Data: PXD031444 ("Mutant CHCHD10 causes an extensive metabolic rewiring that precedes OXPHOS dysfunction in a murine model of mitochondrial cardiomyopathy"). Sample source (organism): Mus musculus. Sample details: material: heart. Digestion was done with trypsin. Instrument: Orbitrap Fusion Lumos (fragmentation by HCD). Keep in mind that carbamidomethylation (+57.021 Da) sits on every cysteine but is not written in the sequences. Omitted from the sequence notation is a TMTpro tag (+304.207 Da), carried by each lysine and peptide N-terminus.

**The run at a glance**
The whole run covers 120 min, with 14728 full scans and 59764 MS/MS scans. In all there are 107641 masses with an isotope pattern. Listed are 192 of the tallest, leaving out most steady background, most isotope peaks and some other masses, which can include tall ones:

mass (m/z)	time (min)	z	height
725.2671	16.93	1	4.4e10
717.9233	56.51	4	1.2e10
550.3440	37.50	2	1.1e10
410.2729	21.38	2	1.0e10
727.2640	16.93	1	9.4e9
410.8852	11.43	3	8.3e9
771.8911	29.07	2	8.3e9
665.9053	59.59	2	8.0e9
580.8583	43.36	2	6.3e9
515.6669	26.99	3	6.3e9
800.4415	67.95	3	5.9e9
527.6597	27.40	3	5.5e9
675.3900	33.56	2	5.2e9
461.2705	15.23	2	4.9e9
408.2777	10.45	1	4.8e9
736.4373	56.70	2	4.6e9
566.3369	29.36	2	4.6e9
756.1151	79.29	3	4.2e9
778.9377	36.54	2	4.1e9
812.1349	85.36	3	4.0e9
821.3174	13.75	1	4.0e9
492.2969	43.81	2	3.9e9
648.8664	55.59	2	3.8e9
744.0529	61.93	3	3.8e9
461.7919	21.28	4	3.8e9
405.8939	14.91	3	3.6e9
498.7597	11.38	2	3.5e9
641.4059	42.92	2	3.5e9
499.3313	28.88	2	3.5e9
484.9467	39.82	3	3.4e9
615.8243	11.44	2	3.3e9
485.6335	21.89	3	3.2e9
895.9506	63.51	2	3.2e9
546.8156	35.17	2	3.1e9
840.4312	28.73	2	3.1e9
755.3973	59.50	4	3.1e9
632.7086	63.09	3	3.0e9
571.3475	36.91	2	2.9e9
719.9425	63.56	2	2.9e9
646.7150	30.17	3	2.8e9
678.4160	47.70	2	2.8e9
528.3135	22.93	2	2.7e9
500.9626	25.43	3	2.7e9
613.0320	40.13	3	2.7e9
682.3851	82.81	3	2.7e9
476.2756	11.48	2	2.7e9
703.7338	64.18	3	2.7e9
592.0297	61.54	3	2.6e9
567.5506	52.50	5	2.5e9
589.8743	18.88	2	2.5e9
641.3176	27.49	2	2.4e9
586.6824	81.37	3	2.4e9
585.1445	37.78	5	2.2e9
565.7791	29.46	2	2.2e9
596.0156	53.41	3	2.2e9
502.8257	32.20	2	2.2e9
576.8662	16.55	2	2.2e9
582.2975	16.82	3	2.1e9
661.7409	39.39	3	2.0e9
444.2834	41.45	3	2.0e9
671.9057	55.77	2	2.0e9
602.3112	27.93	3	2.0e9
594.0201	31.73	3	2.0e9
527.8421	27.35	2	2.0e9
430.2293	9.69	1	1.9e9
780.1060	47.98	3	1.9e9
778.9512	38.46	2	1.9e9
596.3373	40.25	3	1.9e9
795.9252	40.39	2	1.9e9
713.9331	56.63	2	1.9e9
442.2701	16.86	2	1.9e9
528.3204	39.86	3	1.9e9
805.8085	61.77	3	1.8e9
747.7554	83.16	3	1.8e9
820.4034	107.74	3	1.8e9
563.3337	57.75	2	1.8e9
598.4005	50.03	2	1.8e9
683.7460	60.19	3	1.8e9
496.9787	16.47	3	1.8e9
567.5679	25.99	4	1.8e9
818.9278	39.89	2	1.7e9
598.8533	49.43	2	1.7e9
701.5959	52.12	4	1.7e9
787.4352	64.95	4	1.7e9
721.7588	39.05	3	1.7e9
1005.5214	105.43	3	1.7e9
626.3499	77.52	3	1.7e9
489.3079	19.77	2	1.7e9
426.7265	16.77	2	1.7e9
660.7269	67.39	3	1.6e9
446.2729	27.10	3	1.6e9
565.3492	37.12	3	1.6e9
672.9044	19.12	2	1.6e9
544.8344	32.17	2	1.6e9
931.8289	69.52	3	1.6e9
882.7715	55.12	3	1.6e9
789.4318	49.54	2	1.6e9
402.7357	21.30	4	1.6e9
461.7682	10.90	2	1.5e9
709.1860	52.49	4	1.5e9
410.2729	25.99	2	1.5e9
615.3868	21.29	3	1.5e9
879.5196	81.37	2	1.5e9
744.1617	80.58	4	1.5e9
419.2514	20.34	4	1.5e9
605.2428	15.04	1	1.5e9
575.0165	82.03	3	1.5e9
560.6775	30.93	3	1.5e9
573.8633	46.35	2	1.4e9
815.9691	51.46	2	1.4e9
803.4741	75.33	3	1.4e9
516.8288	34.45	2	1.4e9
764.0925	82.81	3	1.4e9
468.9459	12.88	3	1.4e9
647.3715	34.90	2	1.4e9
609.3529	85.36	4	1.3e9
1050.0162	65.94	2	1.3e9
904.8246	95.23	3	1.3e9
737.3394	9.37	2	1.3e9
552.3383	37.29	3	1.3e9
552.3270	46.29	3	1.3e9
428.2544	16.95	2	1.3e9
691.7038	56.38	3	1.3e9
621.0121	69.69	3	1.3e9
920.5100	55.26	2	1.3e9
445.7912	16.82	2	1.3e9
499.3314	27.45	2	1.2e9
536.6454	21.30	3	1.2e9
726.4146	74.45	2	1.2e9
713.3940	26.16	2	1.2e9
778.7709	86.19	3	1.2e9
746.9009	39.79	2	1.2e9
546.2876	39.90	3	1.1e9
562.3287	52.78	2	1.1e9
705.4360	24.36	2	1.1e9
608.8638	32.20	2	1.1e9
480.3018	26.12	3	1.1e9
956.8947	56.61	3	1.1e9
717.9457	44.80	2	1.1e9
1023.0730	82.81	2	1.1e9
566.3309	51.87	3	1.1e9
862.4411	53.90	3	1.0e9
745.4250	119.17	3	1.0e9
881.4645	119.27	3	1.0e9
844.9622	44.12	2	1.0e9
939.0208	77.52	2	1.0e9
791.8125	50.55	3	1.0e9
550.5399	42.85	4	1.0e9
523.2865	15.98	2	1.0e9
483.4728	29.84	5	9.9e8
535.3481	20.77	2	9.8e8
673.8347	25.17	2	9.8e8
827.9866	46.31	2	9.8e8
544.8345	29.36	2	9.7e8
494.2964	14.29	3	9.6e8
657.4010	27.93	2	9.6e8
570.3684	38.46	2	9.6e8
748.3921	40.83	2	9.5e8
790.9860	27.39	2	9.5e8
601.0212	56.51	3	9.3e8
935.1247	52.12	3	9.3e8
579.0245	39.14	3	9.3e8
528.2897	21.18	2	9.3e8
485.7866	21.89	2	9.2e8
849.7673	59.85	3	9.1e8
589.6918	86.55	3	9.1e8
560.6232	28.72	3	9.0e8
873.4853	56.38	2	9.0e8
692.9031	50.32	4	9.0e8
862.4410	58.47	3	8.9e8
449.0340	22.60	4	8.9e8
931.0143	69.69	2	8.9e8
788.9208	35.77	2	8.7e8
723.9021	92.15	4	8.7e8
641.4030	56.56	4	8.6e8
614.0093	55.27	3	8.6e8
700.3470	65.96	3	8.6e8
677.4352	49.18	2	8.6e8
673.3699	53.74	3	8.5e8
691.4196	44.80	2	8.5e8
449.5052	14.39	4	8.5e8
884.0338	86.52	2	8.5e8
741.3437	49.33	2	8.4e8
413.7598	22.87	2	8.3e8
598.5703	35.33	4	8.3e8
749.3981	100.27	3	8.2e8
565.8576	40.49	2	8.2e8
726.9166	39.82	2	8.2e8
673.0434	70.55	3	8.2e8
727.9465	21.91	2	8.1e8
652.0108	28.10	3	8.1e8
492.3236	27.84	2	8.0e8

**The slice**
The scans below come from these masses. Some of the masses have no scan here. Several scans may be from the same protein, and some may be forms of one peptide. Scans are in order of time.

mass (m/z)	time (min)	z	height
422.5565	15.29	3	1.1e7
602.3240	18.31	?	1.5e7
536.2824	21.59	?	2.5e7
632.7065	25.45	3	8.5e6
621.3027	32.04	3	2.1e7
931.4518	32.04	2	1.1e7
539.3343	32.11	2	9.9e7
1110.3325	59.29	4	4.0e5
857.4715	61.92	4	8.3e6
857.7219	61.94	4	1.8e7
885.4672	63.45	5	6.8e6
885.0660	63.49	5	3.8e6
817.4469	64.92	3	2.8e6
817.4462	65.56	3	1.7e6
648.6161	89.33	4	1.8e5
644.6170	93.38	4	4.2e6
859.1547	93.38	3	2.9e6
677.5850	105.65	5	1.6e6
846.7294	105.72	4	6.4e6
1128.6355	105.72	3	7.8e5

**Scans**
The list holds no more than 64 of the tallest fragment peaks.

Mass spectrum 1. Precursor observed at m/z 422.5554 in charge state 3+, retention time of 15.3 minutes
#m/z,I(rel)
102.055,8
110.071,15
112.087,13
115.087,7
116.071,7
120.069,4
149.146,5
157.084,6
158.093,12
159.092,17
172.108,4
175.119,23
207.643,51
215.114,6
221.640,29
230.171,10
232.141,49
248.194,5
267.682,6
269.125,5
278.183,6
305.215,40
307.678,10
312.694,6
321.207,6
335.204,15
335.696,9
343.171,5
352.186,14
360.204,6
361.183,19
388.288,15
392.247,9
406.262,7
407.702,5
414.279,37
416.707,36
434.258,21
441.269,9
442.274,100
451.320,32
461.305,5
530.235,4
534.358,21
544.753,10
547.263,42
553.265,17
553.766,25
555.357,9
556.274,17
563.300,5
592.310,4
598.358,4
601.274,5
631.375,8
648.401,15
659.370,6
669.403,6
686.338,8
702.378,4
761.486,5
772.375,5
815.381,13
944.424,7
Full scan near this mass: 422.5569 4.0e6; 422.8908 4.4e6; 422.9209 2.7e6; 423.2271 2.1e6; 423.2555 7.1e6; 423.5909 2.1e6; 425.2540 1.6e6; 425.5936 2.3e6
Call: EERWEGR
Est. probability: 0.90
Protein: Titin (Ttn, A2ASS6)
Identified fragments: 175.119 is y1 +R | 232.141 is y2 +G | 361.183 is y3 +E | 547.263 is y4 +W | 352.186 is y5++ +R | 416.707 is y6++ +E | 434.258 is b1 +E | 563.300 is b2 +E | 360.204 is b3++ +R | 158.093 is y1-NH3 | 215.114 is y2-NH3 | 343.171 is y3-H2O | 530.235 is y4-NH3 | 686.338 is y5-NH3 | 815.381 is y6-NH3 | 407.702 is y6-H2O++ | 702.378 is b3-NH3 | 406.262 is a1 | 601.274 is internal-ERWE | 102.055 is immonium E | 112.087 is immonium R-NH3 | 159.092 is immonium W | 305.215 is intact tag

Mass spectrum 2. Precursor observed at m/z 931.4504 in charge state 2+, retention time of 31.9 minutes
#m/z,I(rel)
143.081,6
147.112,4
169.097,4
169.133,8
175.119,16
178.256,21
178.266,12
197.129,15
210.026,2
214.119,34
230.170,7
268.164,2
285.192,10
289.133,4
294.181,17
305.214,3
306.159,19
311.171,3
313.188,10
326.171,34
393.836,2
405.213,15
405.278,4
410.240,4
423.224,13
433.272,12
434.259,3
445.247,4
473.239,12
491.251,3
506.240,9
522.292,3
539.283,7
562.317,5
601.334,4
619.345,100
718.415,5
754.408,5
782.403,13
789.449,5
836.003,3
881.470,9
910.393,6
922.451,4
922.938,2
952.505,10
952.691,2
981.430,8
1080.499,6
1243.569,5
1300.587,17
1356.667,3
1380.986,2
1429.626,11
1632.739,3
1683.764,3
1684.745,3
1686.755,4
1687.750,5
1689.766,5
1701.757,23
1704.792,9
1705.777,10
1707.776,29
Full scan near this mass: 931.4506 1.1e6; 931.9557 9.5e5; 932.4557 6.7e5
Call: QEGYVASSTEAEMR
Est. probability: 0.99
Protein: Titin (Ttn, A2ASS6)
Identified fragments: 175.119 is y1 +R | 306.159 is y2 +M | 506.240 is y4 +AE | 910.393 is y8 | 981.430 is y9 +A | 1080.499 is y10 +V | 1243.569 is y11 +Y | 1300.587 is y12 +G | 1429.626 is y13 +E | 433.272 is b1 +Q | 562.317 is b2 +E | 619.345 is b3 +G | 782.403 is b4 +Y | 881.470 is b5 +V | 952.505 is b6 +A | 1356.667 is b10 | 289.133 is y2-NH3 | 601.334 is b3-H2O | 405.278 is a1 | 754.408 is a4 | 922.451 is precursor-H2O++ | 922.938 is precursor-NH3++ | 305.214 is intact tag

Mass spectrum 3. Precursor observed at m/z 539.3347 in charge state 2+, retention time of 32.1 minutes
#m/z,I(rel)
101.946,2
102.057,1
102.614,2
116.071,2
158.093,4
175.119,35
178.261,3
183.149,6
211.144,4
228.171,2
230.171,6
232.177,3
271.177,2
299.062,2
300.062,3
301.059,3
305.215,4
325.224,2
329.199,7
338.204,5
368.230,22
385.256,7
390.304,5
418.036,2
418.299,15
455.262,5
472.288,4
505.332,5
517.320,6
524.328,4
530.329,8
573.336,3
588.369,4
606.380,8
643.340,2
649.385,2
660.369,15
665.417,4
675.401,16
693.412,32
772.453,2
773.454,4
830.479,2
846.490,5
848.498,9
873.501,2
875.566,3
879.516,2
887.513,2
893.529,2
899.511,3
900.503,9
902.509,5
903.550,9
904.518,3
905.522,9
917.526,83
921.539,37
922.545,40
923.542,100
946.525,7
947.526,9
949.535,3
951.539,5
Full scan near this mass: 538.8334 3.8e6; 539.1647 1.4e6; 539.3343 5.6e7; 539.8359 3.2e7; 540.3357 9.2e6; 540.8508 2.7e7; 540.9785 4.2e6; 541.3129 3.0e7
Call: ISTSPIR
Est. probability: 0.99
Protein: Titin (Ttn, A2ASS6)
Identified fragments: 175.119 is y1 +R | 385.256 is y3 +PI | 472.288 is y4 +S | 573.336 is y5 +T | 660.369 is y6 +S | 418.299 is b1 +I | 505.332 is b2 +S | 606.380 is b3 +T | 693.412 is b4 +S | 903.550 is b6 +PI | 158.093 is y1-NH3 | 271.177 is y2-NH3 | 368.230 is y3-NH3 | 455.262 is y4-NH3 | 643.340 is y6-NH3 | 588.369 is b3-H2O | 675.401 is b4-H2O | 772.453 is b5-H2O | 390.304 is a1 | 665.417 is a4 | 530.329 is precursor-H2O++ | 305.215 is intact tag

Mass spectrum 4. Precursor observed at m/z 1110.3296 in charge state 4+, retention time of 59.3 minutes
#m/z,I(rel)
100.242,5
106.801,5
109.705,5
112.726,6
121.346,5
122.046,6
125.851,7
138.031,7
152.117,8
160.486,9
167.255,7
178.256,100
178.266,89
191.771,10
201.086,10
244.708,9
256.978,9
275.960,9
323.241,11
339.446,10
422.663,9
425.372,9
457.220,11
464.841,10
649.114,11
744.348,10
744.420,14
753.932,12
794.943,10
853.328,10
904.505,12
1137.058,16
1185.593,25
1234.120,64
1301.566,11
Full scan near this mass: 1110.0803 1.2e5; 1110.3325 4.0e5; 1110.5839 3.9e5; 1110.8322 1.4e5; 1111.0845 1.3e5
Call: KTQTTTM(ox)ATGPEVPPPWKQEGYVASSTEAEMR isolated at M+1
Est. probability: 0.60
Protein: Titin (Ttn, A2ASS6), if the peptide is right
Identified fragments: 1137.058 is y17++ | 1185.593 is y18++ +P | 1234.120 is y19++ +P | 744.420 is b8++ | 794.943 is b9++ +T

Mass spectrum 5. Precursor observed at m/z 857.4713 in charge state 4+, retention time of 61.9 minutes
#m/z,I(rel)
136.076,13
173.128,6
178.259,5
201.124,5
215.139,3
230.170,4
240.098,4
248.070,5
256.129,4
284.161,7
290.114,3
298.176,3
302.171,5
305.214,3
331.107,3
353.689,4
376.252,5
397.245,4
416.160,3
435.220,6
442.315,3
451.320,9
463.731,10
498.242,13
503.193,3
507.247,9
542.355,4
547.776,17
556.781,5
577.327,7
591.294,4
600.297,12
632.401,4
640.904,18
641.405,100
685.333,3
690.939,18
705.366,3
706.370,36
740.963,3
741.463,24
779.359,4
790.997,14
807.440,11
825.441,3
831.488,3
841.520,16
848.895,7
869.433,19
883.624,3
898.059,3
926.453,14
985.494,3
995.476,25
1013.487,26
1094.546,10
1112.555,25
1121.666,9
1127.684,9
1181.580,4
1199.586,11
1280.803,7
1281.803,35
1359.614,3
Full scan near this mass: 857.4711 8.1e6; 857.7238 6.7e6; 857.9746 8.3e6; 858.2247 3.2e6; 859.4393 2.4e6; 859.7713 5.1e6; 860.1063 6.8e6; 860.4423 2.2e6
Call: ASNEYGSVSCTATLTVTVPTAEKK
Est. probability: 0.99
Protein: a variant or close relative of Titin (Ttn, A2ASS6)
Identified fragments: 451.320 is y1 +K | 883.624 is y2 +K | 442.315 is y2++ | 542.355 is y4++ +AE | 1281.803 is y6 +PT | 641.405 is y6++ | 690.939 is y7++ +V | 741.463 is y8++ +T | 790.997 is y9++ +V | 841.520 is y10++ +T | 898.059 is y11++ +L | 376.252 is b1 +A | 577.327 is b3 +SN | 706.370 is b4 +E | 869.433 is b5 +Y | 926.453 is b6 +G | 1013.487 is b7 +S | 1112.555 is b8 +V | 1199.586 is b9 +S | 1359.614 is b10 +C | 632.401 is y6-H2O++ | 995.476 is b7-H2O | 1094.546 is b8-H2O | 1181.580 is b9-H2O | 985.494 is a7 | 173.128 is internal-TV-CO | 201.124 is internal-TV | 215.139 is internal-TL | 248.070 is internal-SC | 284.161 is internal-TVT-H2O | 298.176 is internal-TVP | 302.171 is internal-TVT | 397.245 is internal-VTVP | 831.488 is internal-PTAEK | 136.076 is immonium Y | 305.214 is intact tag

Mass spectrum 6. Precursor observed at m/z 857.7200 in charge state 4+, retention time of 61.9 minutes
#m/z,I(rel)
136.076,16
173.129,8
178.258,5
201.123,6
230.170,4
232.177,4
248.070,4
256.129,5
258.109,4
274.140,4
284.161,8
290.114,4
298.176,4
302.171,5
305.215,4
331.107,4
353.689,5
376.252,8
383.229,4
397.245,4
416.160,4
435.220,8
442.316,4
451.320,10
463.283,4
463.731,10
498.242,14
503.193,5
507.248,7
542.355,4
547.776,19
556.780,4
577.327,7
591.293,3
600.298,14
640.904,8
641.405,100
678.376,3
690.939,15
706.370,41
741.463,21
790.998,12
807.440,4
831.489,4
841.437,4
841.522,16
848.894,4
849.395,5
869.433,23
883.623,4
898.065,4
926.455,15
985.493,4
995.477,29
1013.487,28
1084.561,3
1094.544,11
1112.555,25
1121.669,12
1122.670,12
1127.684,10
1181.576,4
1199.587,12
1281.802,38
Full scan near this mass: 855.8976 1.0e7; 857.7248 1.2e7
Call: ASNEYGSVSCTATLTVTVPTAEKK isolated at M+1
Est. probability: 0.99
Protein: a variant or close relative of Titin (Ttn, A2ASS6)
Identified fragments: 451.320 is y1 +K | 883.623 is y2 +K | 442.316 is y2++ | 542.355 is y4++ +AE | 1281.802 is y6 +PT | 641.405 is y6++ | 690.939 is y7++ +V | 741.463 is y8++ +T | 790.998 is y9++ +V | 841.522 is y10++ +T | 898.065 is y11++ +L | 376.252 is b1 +A | 463.283 is b2 +S | 577.327 is b3 +N | 706.370 is b4 +E | 869.433 is b5 +Y | 926.455 is b6 +G | 1013.487 is b7 +S | 1112.555 is b8 +V | 1199.587 is b9 +S | 995.477 is b7-H2O | 1094.544 is b8-H2O | 1181.576 is b9-H2O | 678.376 is a4 | 841.437 is a5 | 985.493 is a7 | 1084.561 is a8 | 173.129 is internal-TV-CO | 201.123 is internal-TV | 248.070 is internal-SC | 256.129 is internal-SVS-H2O | 274.140 is internal-SVS | 284.161 is internal-TVT-H2O | 298.176 is internal-TVP | 302.171 is internal-TVT | 397.245 is internal-VTVP | 831.489 is internal-PTAEK | 136.076 is immonium Y | 305.215 is intact tag

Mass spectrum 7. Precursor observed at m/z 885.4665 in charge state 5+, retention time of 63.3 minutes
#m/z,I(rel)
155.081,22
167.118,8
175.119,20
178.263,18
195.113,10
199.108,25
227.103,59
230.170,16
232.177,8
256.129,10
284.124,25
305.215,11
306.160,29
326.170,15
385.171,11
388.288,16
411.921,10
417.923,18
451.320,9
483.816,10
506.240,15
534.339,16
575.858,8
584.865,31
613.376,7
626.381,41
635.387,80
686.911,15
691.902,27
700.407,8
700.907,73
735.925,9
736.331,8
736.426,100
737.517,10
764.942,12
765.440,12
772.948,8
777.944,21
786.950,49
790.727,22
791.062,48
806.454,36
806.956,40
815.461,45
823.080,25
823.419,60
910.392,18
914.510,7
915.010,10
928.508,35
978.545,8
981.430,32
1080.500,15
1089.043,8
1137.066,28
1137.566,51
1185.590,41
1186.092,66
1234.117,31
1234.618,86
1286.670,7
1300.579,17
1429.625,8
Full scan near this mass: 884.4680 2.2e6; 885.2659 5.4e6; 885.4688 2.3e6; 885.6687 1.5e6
Call: KTQTTTMATGPEVPPPWKQEGYVASSTEAEMR isolated at M+2
Est. probability: 0.98
Protein: Titin (Ttn, A2ASS6)
Identified fragments: 175.119 is y1 +R | 306.160 is y2 +M | 506.240 is y4 +AE | 736.331 is y6 +TE | 910.392 is y8 +SS | 981.430 is y9 +A | 1080.500 is y10 +V | 1300.579 is y12 +GY | 1429.625 is y13 +E | 1137.066 is y17++ | 1185.590 is y18++ +P | 790.727 is y18+++ | 1234.117 is y19++ +P | 823.080 is y19+++ | 737.517 is b1 +K | 483.816 is b3++ +TQ | 534.339 is b4++ +T | 584.865 is b5++ +T | 635.387 is b6++ +T | 700.907 is b7++ +M | 736.426 is b8++ +A | 786.950 is b9++ +T | 815.461 is b10++ +G | 928.508 is b12++ +PE | 575.858 is b5-H2O++ | 626.381 is b6-H2O++ | 691.902 is b7-H2O++ | 777.944 is b9-H2O++ | 806.454 is b10-H2O++ | 155.081 is internal-GP | 167.118 is internal-PP-CO | 195.113 is internal-PP | 199.108 is internal-PE-CO | 227.103 is internal-PE | 256.129 is internal-TGP | 284.124 is internal-GPE | 326.170 is internal-PEV | 385.171 is internal-TGPE | 305.215 is intact tag | 791.062 is y18+++ M+1 | 806.956 is b10-H2O++ M+1 | 823.419 is y19+++ M+1 | 1137.566 is y17++ M+1 | 1186.092 is y18++ M+1 | 1234.618 is y19++ M+1

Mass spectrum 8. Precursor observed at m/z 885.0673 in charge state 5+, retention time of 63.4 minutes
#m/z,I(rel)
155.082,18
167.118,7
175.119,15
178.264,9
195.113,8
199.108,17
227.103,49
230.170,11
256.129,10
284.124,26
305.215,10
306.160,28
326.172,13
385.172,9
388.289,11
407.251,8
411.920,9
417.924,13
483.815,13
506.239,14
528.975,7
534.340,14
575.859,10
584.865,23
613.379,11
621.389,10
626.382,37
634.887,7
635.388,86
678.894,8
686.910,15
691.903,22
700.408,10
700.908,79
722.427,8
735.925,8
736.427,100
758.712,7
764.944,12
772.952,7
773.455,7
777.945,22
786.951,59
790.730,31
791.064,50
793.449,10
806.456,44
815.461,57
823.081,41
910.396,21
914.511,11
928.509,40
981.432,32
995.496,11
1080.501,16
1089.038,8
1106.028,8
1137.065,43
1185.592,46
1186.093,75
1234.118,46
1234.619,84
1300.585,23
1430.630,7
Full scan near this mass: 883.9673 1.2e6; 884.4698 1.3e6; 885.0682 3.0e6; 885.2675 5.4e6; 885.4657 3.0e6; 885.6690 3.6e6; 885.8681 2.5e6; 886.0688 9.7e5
Against scan 2, this peptide measures about 2559.41 Da heavier. The peaks in common include scan 2's y1, y2, y4, y8, y9, y10 and y12.
Call: KTQTTTMATGPEVPPPWKQEGYVASSTEAEMR
Est. probability: 0.99
Protein: Titin (Ttn, A2ASS6)
Identified fragments: 175.119 is y1 +R | 306.160 is y2 +M | 506.239 is y4 +AE | 910.396 is y8 | 981.432 is y9 +A | 1080.501 is y10 +V | 1300.585 is y12 +GY | 995.496 is y15++ +KQE | 1137.065 is y17++ +PW | 1185.592 is y18++ +P | 790.730 is y18+++ | 1234.118 is y19++ +P | 823.081 is y19+++ | 483.815 is b3++ +KTQ | 534.340 is b4++ +T | 584.865 is b5++ +T | 635.388 is b6++ +T | 700.908 is b7++ +M | 736.427 is b8++ +A | 786.951 is b9++ +T | 815.461 is b10++ +G | 928.509 is b12++ +PE | 575.859 is b5-H2O++ | 626.382 is b6-H2O++ | 691.903 is b7-H2O++ | 777.945 is b9-H2O++ | 806.456 is b10-H2O++ | 155.082 is internal-GP | 167.118 is internal-PP-CO | 195.113 is internal-PP | 199.108 is internal-PE-CO | 227.103 is internal-PE | 256.129 is internal-TGP | 284.124 is internal-GPE | 326.172 is internal-PEV | 385.172 is internal-TGPE | 305.215 is intact tag | 791.064 is y18+++ M+1 | 1186.093 is y18++ M+1 | 1234.619 is y19++ M+1

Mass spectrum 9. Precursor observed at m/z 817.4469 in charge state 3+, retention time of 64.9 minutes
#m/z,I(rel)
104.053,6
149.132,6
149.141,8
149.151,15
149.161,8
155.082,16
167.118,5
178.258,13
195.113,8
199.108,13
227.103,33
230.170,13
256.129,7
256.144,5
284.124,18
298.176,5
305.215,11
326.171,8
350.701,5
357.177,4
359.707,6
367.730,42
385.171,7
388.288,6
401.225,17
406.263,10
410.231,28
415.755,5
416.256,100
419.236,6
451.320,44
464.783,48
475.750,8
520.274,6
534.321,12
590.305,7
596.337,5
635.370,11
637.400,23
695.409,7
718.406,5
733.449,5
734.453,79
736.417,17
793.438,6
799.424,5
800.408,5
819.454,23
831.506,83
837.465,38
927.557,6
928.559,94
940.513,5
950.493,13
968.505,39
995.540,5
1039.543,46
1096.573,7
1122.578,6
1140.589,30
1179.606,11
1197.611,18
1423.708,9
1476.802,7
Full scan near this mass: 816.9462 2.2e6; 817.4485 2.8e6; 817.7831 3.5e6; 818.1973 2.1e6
Call: TQTTTMATGPEVPPPWK
Est. probability: 0.99
Protein: Titin (Ttn, A2ASS6)
Identified fragments: 451.320 is y1 +K | 637.400 is y2 +W | 734.453 is y3 +P | 367.730 is y3++ | 831.506 is y4 +P | 416.256 is y4++ | 928.559 is y5 +P | 464.783 is y5++ | 406.263 is b1 +T | 534.321 is b2 +Q | 635.370 is b3 +T | 736.417 is b4 +T | 837.465 is b5 +T | 968.505 is b6 +M | 1039.543 is b7 +A | 1140.589 is b8 +T | 1197.611 is b9 +G | 1423.708 is b11 +PE | 718.406 is b4-H2O | 819.454 is b5-H2O | 950.493 is b6-H2O | 1122.578 is b8-H2O | 1179.606 is b9-H2O | 940.513 is a6 | 155.082 is internal-GP | 167.118 is internal-PP-CO | 195.113 is internal-PP | 199.108 is internal-PE-CO | 227.103 is internal-PE | 256.129 is internal-TGP | 284.124 is internal-GPE | 326.171 is internal-PEV | 385.171 is internal-TGPE | 520.274 is internal-PEVPP | 104.053 is immonium M | 305.215 is intact tag

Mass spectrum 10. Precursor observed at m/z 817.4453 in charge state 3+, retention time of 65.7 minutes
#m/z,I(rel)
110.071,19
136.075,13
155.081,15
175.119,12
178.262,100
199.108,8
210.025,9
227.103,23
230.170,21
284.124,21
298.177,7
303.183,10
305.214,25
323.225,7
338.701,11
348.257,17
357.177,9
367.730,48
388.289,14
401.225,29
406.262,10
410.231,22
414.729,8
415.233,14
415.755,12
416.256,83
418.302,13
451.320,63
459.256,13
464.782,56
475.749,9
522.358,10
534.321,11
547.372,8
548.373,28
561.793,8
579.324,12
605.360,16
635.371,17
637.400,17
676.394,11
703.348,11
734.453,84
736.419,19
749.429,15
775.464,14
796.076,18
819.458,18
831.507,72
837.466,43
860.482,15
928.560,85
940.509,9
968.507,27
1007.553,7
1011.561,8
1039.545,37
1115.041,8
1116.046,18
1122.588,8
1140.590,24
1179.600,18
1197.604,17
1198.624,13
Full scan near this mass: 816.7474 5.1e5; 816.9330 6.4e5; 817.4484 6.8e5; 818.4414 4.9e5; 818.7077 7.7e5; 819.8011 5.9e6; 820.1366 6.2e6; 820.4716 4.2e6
Same precursor as scan 9. The peaks in common include that scan's y1, y2, y3, y3++, y4, y4++, y5 and y5++.
Call: TQTTTMATGPEVPPPWK
Est. probability: 0.99
Protein: Titin (Ttn, A2ASS6)
Identified fragments: 451.320 is y1 +K | 637.400 is y2 +W | 734.453 is y3 +P | 367.730 is y3++ | 831.507 is y4 +P | 416.256 is y4++ | 928.560 is y5 +P | 464.782 is y5++ | 406.262 is b1 +T | 534.321 is b2 +Q | 635.371 is b3 +T | 736.419 is b4 +T | 837.466 is b5 +T | 968.507 is b6 +M | 1039.545 is b7 +A | 1140.590 is b8 +T | 1197.604 is b9 +G | 819.458 is b5-H2O | 1122.588 is b8-H2O | 1179.600 is b9-H2O | 940.509 is a6 | 155.081 is internal-GP | 199.108 is internal-PE-CO | 227.103 is internal-PE | 284.124 is internal-GPE | 305.214 is intact tag
Probably co-isolated: SNVASTAACSSASSLGLGLAYR (3+), giving 175.119 is y1 | 579.324 is y5 | 605.360 is b3 | 676.394 is b4 | 749.429 is y7

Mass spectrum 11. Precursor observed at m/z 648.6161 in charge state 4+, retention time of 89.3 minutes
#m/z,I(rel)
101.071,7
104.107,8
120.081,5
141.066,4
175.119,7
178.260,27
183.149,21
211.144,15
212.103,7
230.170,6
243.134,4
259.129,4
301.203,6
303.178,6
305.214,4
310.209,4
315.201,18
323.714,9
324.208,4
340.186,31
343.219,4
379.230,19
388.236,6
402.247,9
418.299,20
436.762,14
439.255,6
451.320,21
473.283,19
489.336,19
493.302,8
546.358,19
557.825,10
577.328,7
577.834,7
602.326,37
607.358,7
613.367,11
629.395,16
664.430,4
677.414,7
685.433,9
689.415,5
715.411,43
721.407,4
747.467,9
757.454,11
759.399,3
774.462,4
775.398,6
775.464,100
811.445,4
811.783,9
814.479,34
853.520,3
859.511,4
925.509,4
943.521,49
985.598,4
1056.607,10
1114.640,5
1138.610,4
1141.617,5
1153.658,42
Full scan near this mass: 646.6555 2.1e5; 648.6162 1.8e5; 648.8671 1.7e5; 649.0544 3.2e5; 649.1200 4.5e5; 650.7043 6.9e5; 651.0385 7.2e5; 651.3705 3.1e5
Call: SIATVEM(ox)VIDGATGQLPHK
Est. probability: 0.60
Protein: Titin (Ttn, A2ASS6), if the peptide is right
Identified fragments: 451.320 is y1 +K | 685.433 is y3 +PH | 343.219 is y3++ | 677.414 is b4 | 101.071 is immonium Q | 305.214 is intact tag

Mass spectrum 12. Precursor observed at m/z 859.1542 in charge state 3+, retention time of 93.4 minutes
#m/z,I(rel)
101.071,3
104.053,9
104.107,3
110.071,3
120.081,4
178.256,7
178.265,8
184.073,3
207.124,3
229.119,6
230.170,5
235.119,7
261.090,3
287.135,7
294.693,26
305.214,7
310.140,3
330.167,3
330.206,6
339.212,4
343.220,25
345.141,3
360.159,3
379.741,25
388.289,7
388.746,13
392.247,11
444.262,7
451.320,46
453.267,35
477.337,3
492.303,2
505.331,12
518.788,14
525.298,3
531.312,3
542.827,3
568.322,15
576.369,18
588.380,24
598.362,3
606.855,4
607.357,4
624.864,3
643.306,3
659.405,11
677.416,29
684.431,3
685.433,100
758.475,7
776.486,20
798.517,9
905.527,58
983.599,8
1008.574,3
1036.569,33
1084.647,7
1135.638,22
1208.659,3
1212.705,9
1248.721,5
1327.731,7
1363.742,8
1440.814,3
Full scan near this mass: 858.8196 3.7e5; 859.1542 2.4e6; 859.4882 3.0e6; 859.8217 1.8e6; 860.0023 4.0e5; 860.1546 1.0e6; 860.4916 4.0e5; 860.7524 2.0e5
Call: SIATVEMVIDGATGQLPHK
Est. probability: 0.99
Protein: Titin (Ttn, A2ASS6)
Identified fragments: 451.320 is y1 +K | 588.380 is y2 +H | 294.693 is y2++ | 685.433 is y3 +P | 343.220 is y3++ | 798.517 is y4 +L | 983.599 is y6 +GQ | 492.303 is y6++ | 1084.647 is y7 +T | 542.827 is y7++ | 1212.705 is y9 +GA | 606.855 is y9++ | 1327.731 is y10 +D | 1440.814 is y11 +I | 392.247 is b1 +S | 505.331 is b2 +I | 576.369 is b3 +A | 677.416 is b4 +T | 776.486 is b5 +V | 905.527 is b6 +E | 1036.569 is b7 +M | 1135.638 is b8 +V | 1248.721 is b9 +I | 1363.742 is b10 +D | 659.405 is b4-H2O | 758.475 is b5-H2O | 477.337 is a2 | 1008.574 is a7 | 207.124 is internal-PH-CO | 229.119 is internal-VE | 235.119 is internal-PH | 261.090 is internal-EM | 287.135 is internal-TGQ | 330.167 is internal-TVE | 345.141 is internal-DGAT | 360.159 is internal-VEM | 101.071 is immonium Q | 104.053 is immonium M | 110.071 is immonium H | 305.214 is intact tag | 607.357 is y9++ M+1

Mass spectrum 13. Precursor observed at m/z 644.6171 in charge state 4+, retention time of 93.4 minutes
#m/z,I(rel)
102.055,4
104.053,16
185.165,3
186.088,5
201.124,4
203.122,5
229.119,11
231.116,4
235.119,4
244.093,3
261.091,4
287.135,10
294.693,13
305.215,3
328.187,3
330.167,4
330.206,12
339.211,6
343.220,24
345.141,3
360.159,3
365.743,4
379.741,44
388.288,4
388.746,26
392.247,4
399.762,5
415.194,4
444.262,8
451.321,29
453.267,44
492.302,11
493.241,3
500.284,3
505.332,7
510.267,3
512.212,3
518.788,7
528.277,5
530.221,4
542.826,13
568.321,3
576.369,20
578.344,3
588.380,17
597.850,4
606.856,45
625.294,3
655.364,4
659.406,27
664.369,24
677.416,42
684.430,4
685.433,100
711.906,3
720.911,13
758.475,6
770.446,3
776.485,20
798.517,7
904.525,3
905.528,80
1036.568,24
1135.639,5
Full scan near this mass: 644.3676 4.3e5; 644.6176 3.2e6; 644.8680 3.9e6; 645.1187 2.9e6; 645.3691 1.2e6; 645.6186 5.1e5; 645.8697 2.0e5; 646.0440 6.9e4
The same neutral mass as scan 12, at another charge and at about the same time. Recurring here: scan 12's y2, y2++, y3, y3++, y4, y6++, y7++ and y9++.
Call: SIATVEMVIDGATGQLPHK
Est. probability: 0.99
Protein: Titin (Ttn, A2ASS6)
Identified fragments: 451.321 is y1 +K | 588.380 is y2 +H | 294.693 is y2++ | 685.433 is y3 +P | 343.220 is y3++ | 798.517 is y4 +L | 399.762 is y4++ | 492.302 is y6++ +GQ | 542.826 is y7++ +T | 578.344 is y8++ +A | 606.856 is y9++ +G | 664.369 is y10++ +D | 720.911 is y11++ +I | 770.446 is y12++ +V | 392.247 is b1 +S | 505.332 is b2 +I | 576.369 is b3 +A | 677.416 is b4 +T | 776.485 is b5 +V | 905.528 is b6 +E | 1036.568 is b7 +M | 1135.639 is b8 +V | 597.850 is y9-H2O++ | 655.364 is y10-H2O++ | 711.906 is y11-H2O++ | 659.406 is b4-H2O | 758.475 is b5-H2O | 186.088 is internal-GQ | 201.124 is internal-TV | 203.122 is internal-MV-CO | 229.119 is internal-VE | 231.116 is internal-MV | 235.119 is internal-PH | 244.093 is internal-DGA | 261.091 is internal-EM | 287.135 is internal-TGQ | 328.187 is internal-VID | 330.167 is internal-TVE | 345.141 is internal-DGAT | 360.159 is internal-VEM | 102.055 is immonium E | 104.053 is immonium M | 305.215 is intact tag

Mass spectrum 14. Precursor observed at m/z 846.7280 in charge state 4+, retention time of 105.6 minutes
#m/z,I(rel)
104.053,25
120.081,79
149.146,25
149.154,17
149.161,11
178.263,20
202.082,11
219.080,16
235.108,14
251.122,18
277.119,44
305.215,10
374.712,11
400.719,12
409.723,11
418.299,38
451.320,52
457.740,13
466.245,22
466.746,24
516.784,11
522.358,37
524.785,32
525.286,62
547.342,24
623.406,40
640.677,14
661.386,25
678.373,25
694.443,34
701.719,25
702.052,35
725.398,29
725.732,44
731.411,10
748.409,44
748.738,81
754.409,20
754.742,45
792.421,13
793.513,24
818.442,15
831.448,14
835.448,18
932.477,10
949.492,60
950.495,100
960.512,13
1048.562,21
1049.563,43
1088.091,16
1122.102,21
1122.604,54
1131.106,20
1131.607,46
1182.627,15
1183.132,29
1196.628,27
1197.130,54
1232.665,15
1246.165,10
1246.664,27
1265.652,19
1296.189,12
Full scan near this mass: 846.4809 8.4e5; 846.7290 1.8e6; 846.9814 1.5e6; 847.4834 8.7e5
Call: RITQETIRQ(deam)ETEEIAASMVVVATAK
Est. probability: 0.45
Other contenders: RITQ(deam)ETIRQETEEIAASMVVVATAK (0.40)
Protein: Titin (Ttn, A2ASS6)
Identified fragments (first sequence): 451.320 is y1 +K | 522.358 is y2 +A | 623.406 is y3 +T | 694.443 is y4 +A | 793.513 is y5 +V | 960.512 is b13++ | 640.677 is b13+++ | 678.373 is b14+++ +I | 702.052 is b15+++ +A | 1088.091 is b16++ +A | 725.732 is b16+++ | 1131.607 is b17++ +S | 754.742 is b17+++ | 1197.130 is b18++ +M | 1246.664 is b19++ +V | 831.448 is b19+++ | 1296.189 is b20++ +V | 1122.604 is b17-H2O++ | 104.053 is immonium M | 305.215 is intact tag

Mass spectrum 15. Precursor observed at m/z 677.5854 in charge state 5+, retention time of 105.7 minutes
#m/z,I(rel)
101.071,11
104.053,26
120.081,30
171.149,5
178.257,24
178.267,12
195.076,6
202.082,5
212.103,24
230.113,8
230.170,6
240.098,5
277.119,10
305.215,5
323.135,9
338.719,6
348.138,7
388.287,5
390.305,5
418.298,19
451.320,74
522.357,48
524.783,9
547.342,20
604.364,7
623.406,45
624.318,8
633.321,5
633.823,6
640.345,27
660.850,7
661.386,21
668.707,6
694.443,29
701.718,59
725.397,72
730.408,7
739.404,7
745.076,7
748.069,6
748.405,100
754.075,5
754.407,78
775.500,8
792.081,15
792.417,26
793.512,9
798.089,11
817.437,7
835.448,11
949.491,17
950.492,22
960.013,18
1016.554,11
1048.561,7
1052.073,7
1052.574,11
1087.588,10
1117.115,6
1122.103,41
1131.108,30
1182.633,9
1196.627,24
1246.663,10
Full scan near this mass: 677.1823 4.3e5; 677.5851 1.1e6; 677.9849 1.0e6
Call: RITQETIRQETEEIAASMVVVATAK isolated at M+1
Est. probability: 0.90
Protein: Titin (Ttn, A2ASS6)
Identified fragments: 451.320 is y1 +K | 522.357 is y2 +A | 623.406 is y3 +T | 694.443 is y4 +A | 793.512 is y5 +V | 960.013 is b13++ | 640.345 is b13+++ | 1016.554 is b14++ +I | 1052.073 is b15++ +A | 701.718 is b15+++ | 1087.588 is b16++ +A | 725.397 is b16+++ | 1131.108 is b17++ +S | 754.407 is b17+++ | 1196.627 is b18++ +M | 798.089 is b18+++ | 338.719 is y4-H2O++ | 775.500 is y5-H2O | 1122.103 is b17-H2O++ | 212.103 is internal-TQ-H2O | 230.113 is internal-TQ | 101.071 is immonium Q | 104.053 is immonium M | 305.215 is intact tag | 1052.574 is b15++ M+1

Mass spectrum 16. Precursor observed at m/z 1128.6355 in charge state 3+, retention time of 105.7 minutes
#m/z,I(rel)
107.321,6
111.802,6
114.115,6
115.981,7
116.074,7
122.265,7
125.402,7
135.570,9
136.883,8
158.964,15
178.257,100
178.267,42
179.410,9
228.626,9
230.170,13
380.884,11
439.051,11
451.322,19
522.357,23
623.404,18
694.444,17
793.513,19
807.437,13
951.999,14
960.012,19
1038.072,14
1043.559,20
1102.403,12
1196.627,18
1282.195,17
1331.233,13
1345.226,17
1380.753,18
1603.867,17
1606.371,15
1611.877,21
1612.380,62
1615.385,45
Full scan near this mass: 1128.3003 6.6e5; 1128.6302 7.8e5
Call: RITQETIRQETEEIAASMVVVATAK isolated at M+1
Est. probability: 0.90
Protein: Titin (Ttn, A2ASS6)
Identified fragments: 451.322 is y1 +K | 522.357 is y2 +A | 623.404 is y3 +T | 694.444 is y4 +A | 793.513 is y5 +V | 960.012 is b13++ | 1196.627 is b18++ | 1345.226 is b21++ +VVV | 1380.753 is b22++ +A | 1282.195 is y21-NH3++ | 1043.559 is b15-NH3++

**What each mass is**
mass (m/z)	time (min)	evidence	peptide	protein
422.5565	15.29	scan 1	EERWEGR	Ttn
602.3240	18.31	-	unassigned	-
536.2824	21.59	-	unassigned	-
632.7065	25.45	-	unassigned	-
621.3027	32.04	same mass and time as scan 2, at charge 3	QEGYVASSTEAEMR	Ttn
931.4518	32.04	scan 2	QEGYVASSTEAEMR	Ttn
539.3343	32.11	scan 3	ISTSPIR	Ttn
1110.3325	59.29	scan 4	KTQTTTM(ox)ATGPEVPPPWKQEGYVASSTEAEMR isolated at M+1 (uncertain)	Ttn, if the peptide is right
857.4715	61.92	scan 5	ASNEYGSVSCTATLTVTVPTAEKK	a variant or close relative of Ttn
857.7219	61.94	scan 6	ASNEYGSVSCTATLTVTVPTAEKK isolated at M+1	a variant or close relative of Ttn
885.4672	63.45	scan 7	KTQTTTMATGPEVPPPWKQEGYVASSTEAEMR isolated at M+2	Ttn
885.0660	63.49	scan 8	KTQTTTMATGPEVPPPWKQEGYVASSTEAEMR	Ttn
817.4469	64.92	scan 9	TQTTTMATGPEVPPPWK	Ttn
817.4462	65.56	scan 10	TQTTTMATGPEVPPPWK	Ttn
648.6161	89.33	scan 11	SIATVEM(ox)VIDGATGQLPHK (uncertain)	Ttn, if the peptide is right
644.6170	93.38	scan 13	SIATVEMVIDGATGQLPHK	Ttn
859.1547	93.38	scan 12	SIATVEMVIDGATGQLPHK	Ttn
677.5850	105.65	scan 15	RITQETIRQETEEIAASMVVVATAK isolated at M+1	Ttn
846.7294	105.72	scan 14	RITQETIRQ(deam)ETEEIAASMVVVATAK (uncertain)	Ttn
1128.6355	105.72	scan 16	RITQETIRQETEEIAASMVVVATAK isolated at M+1	Ttn

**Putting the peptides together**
- Scans 1, 2, 3, 5, 6, 7, 8, 9, 10, 12, 13, 14, 15 and 16: 8 peptides of Titin (Ttn, A2ASS6) or of its close relatives. Scans 4 and 11 may belong here too.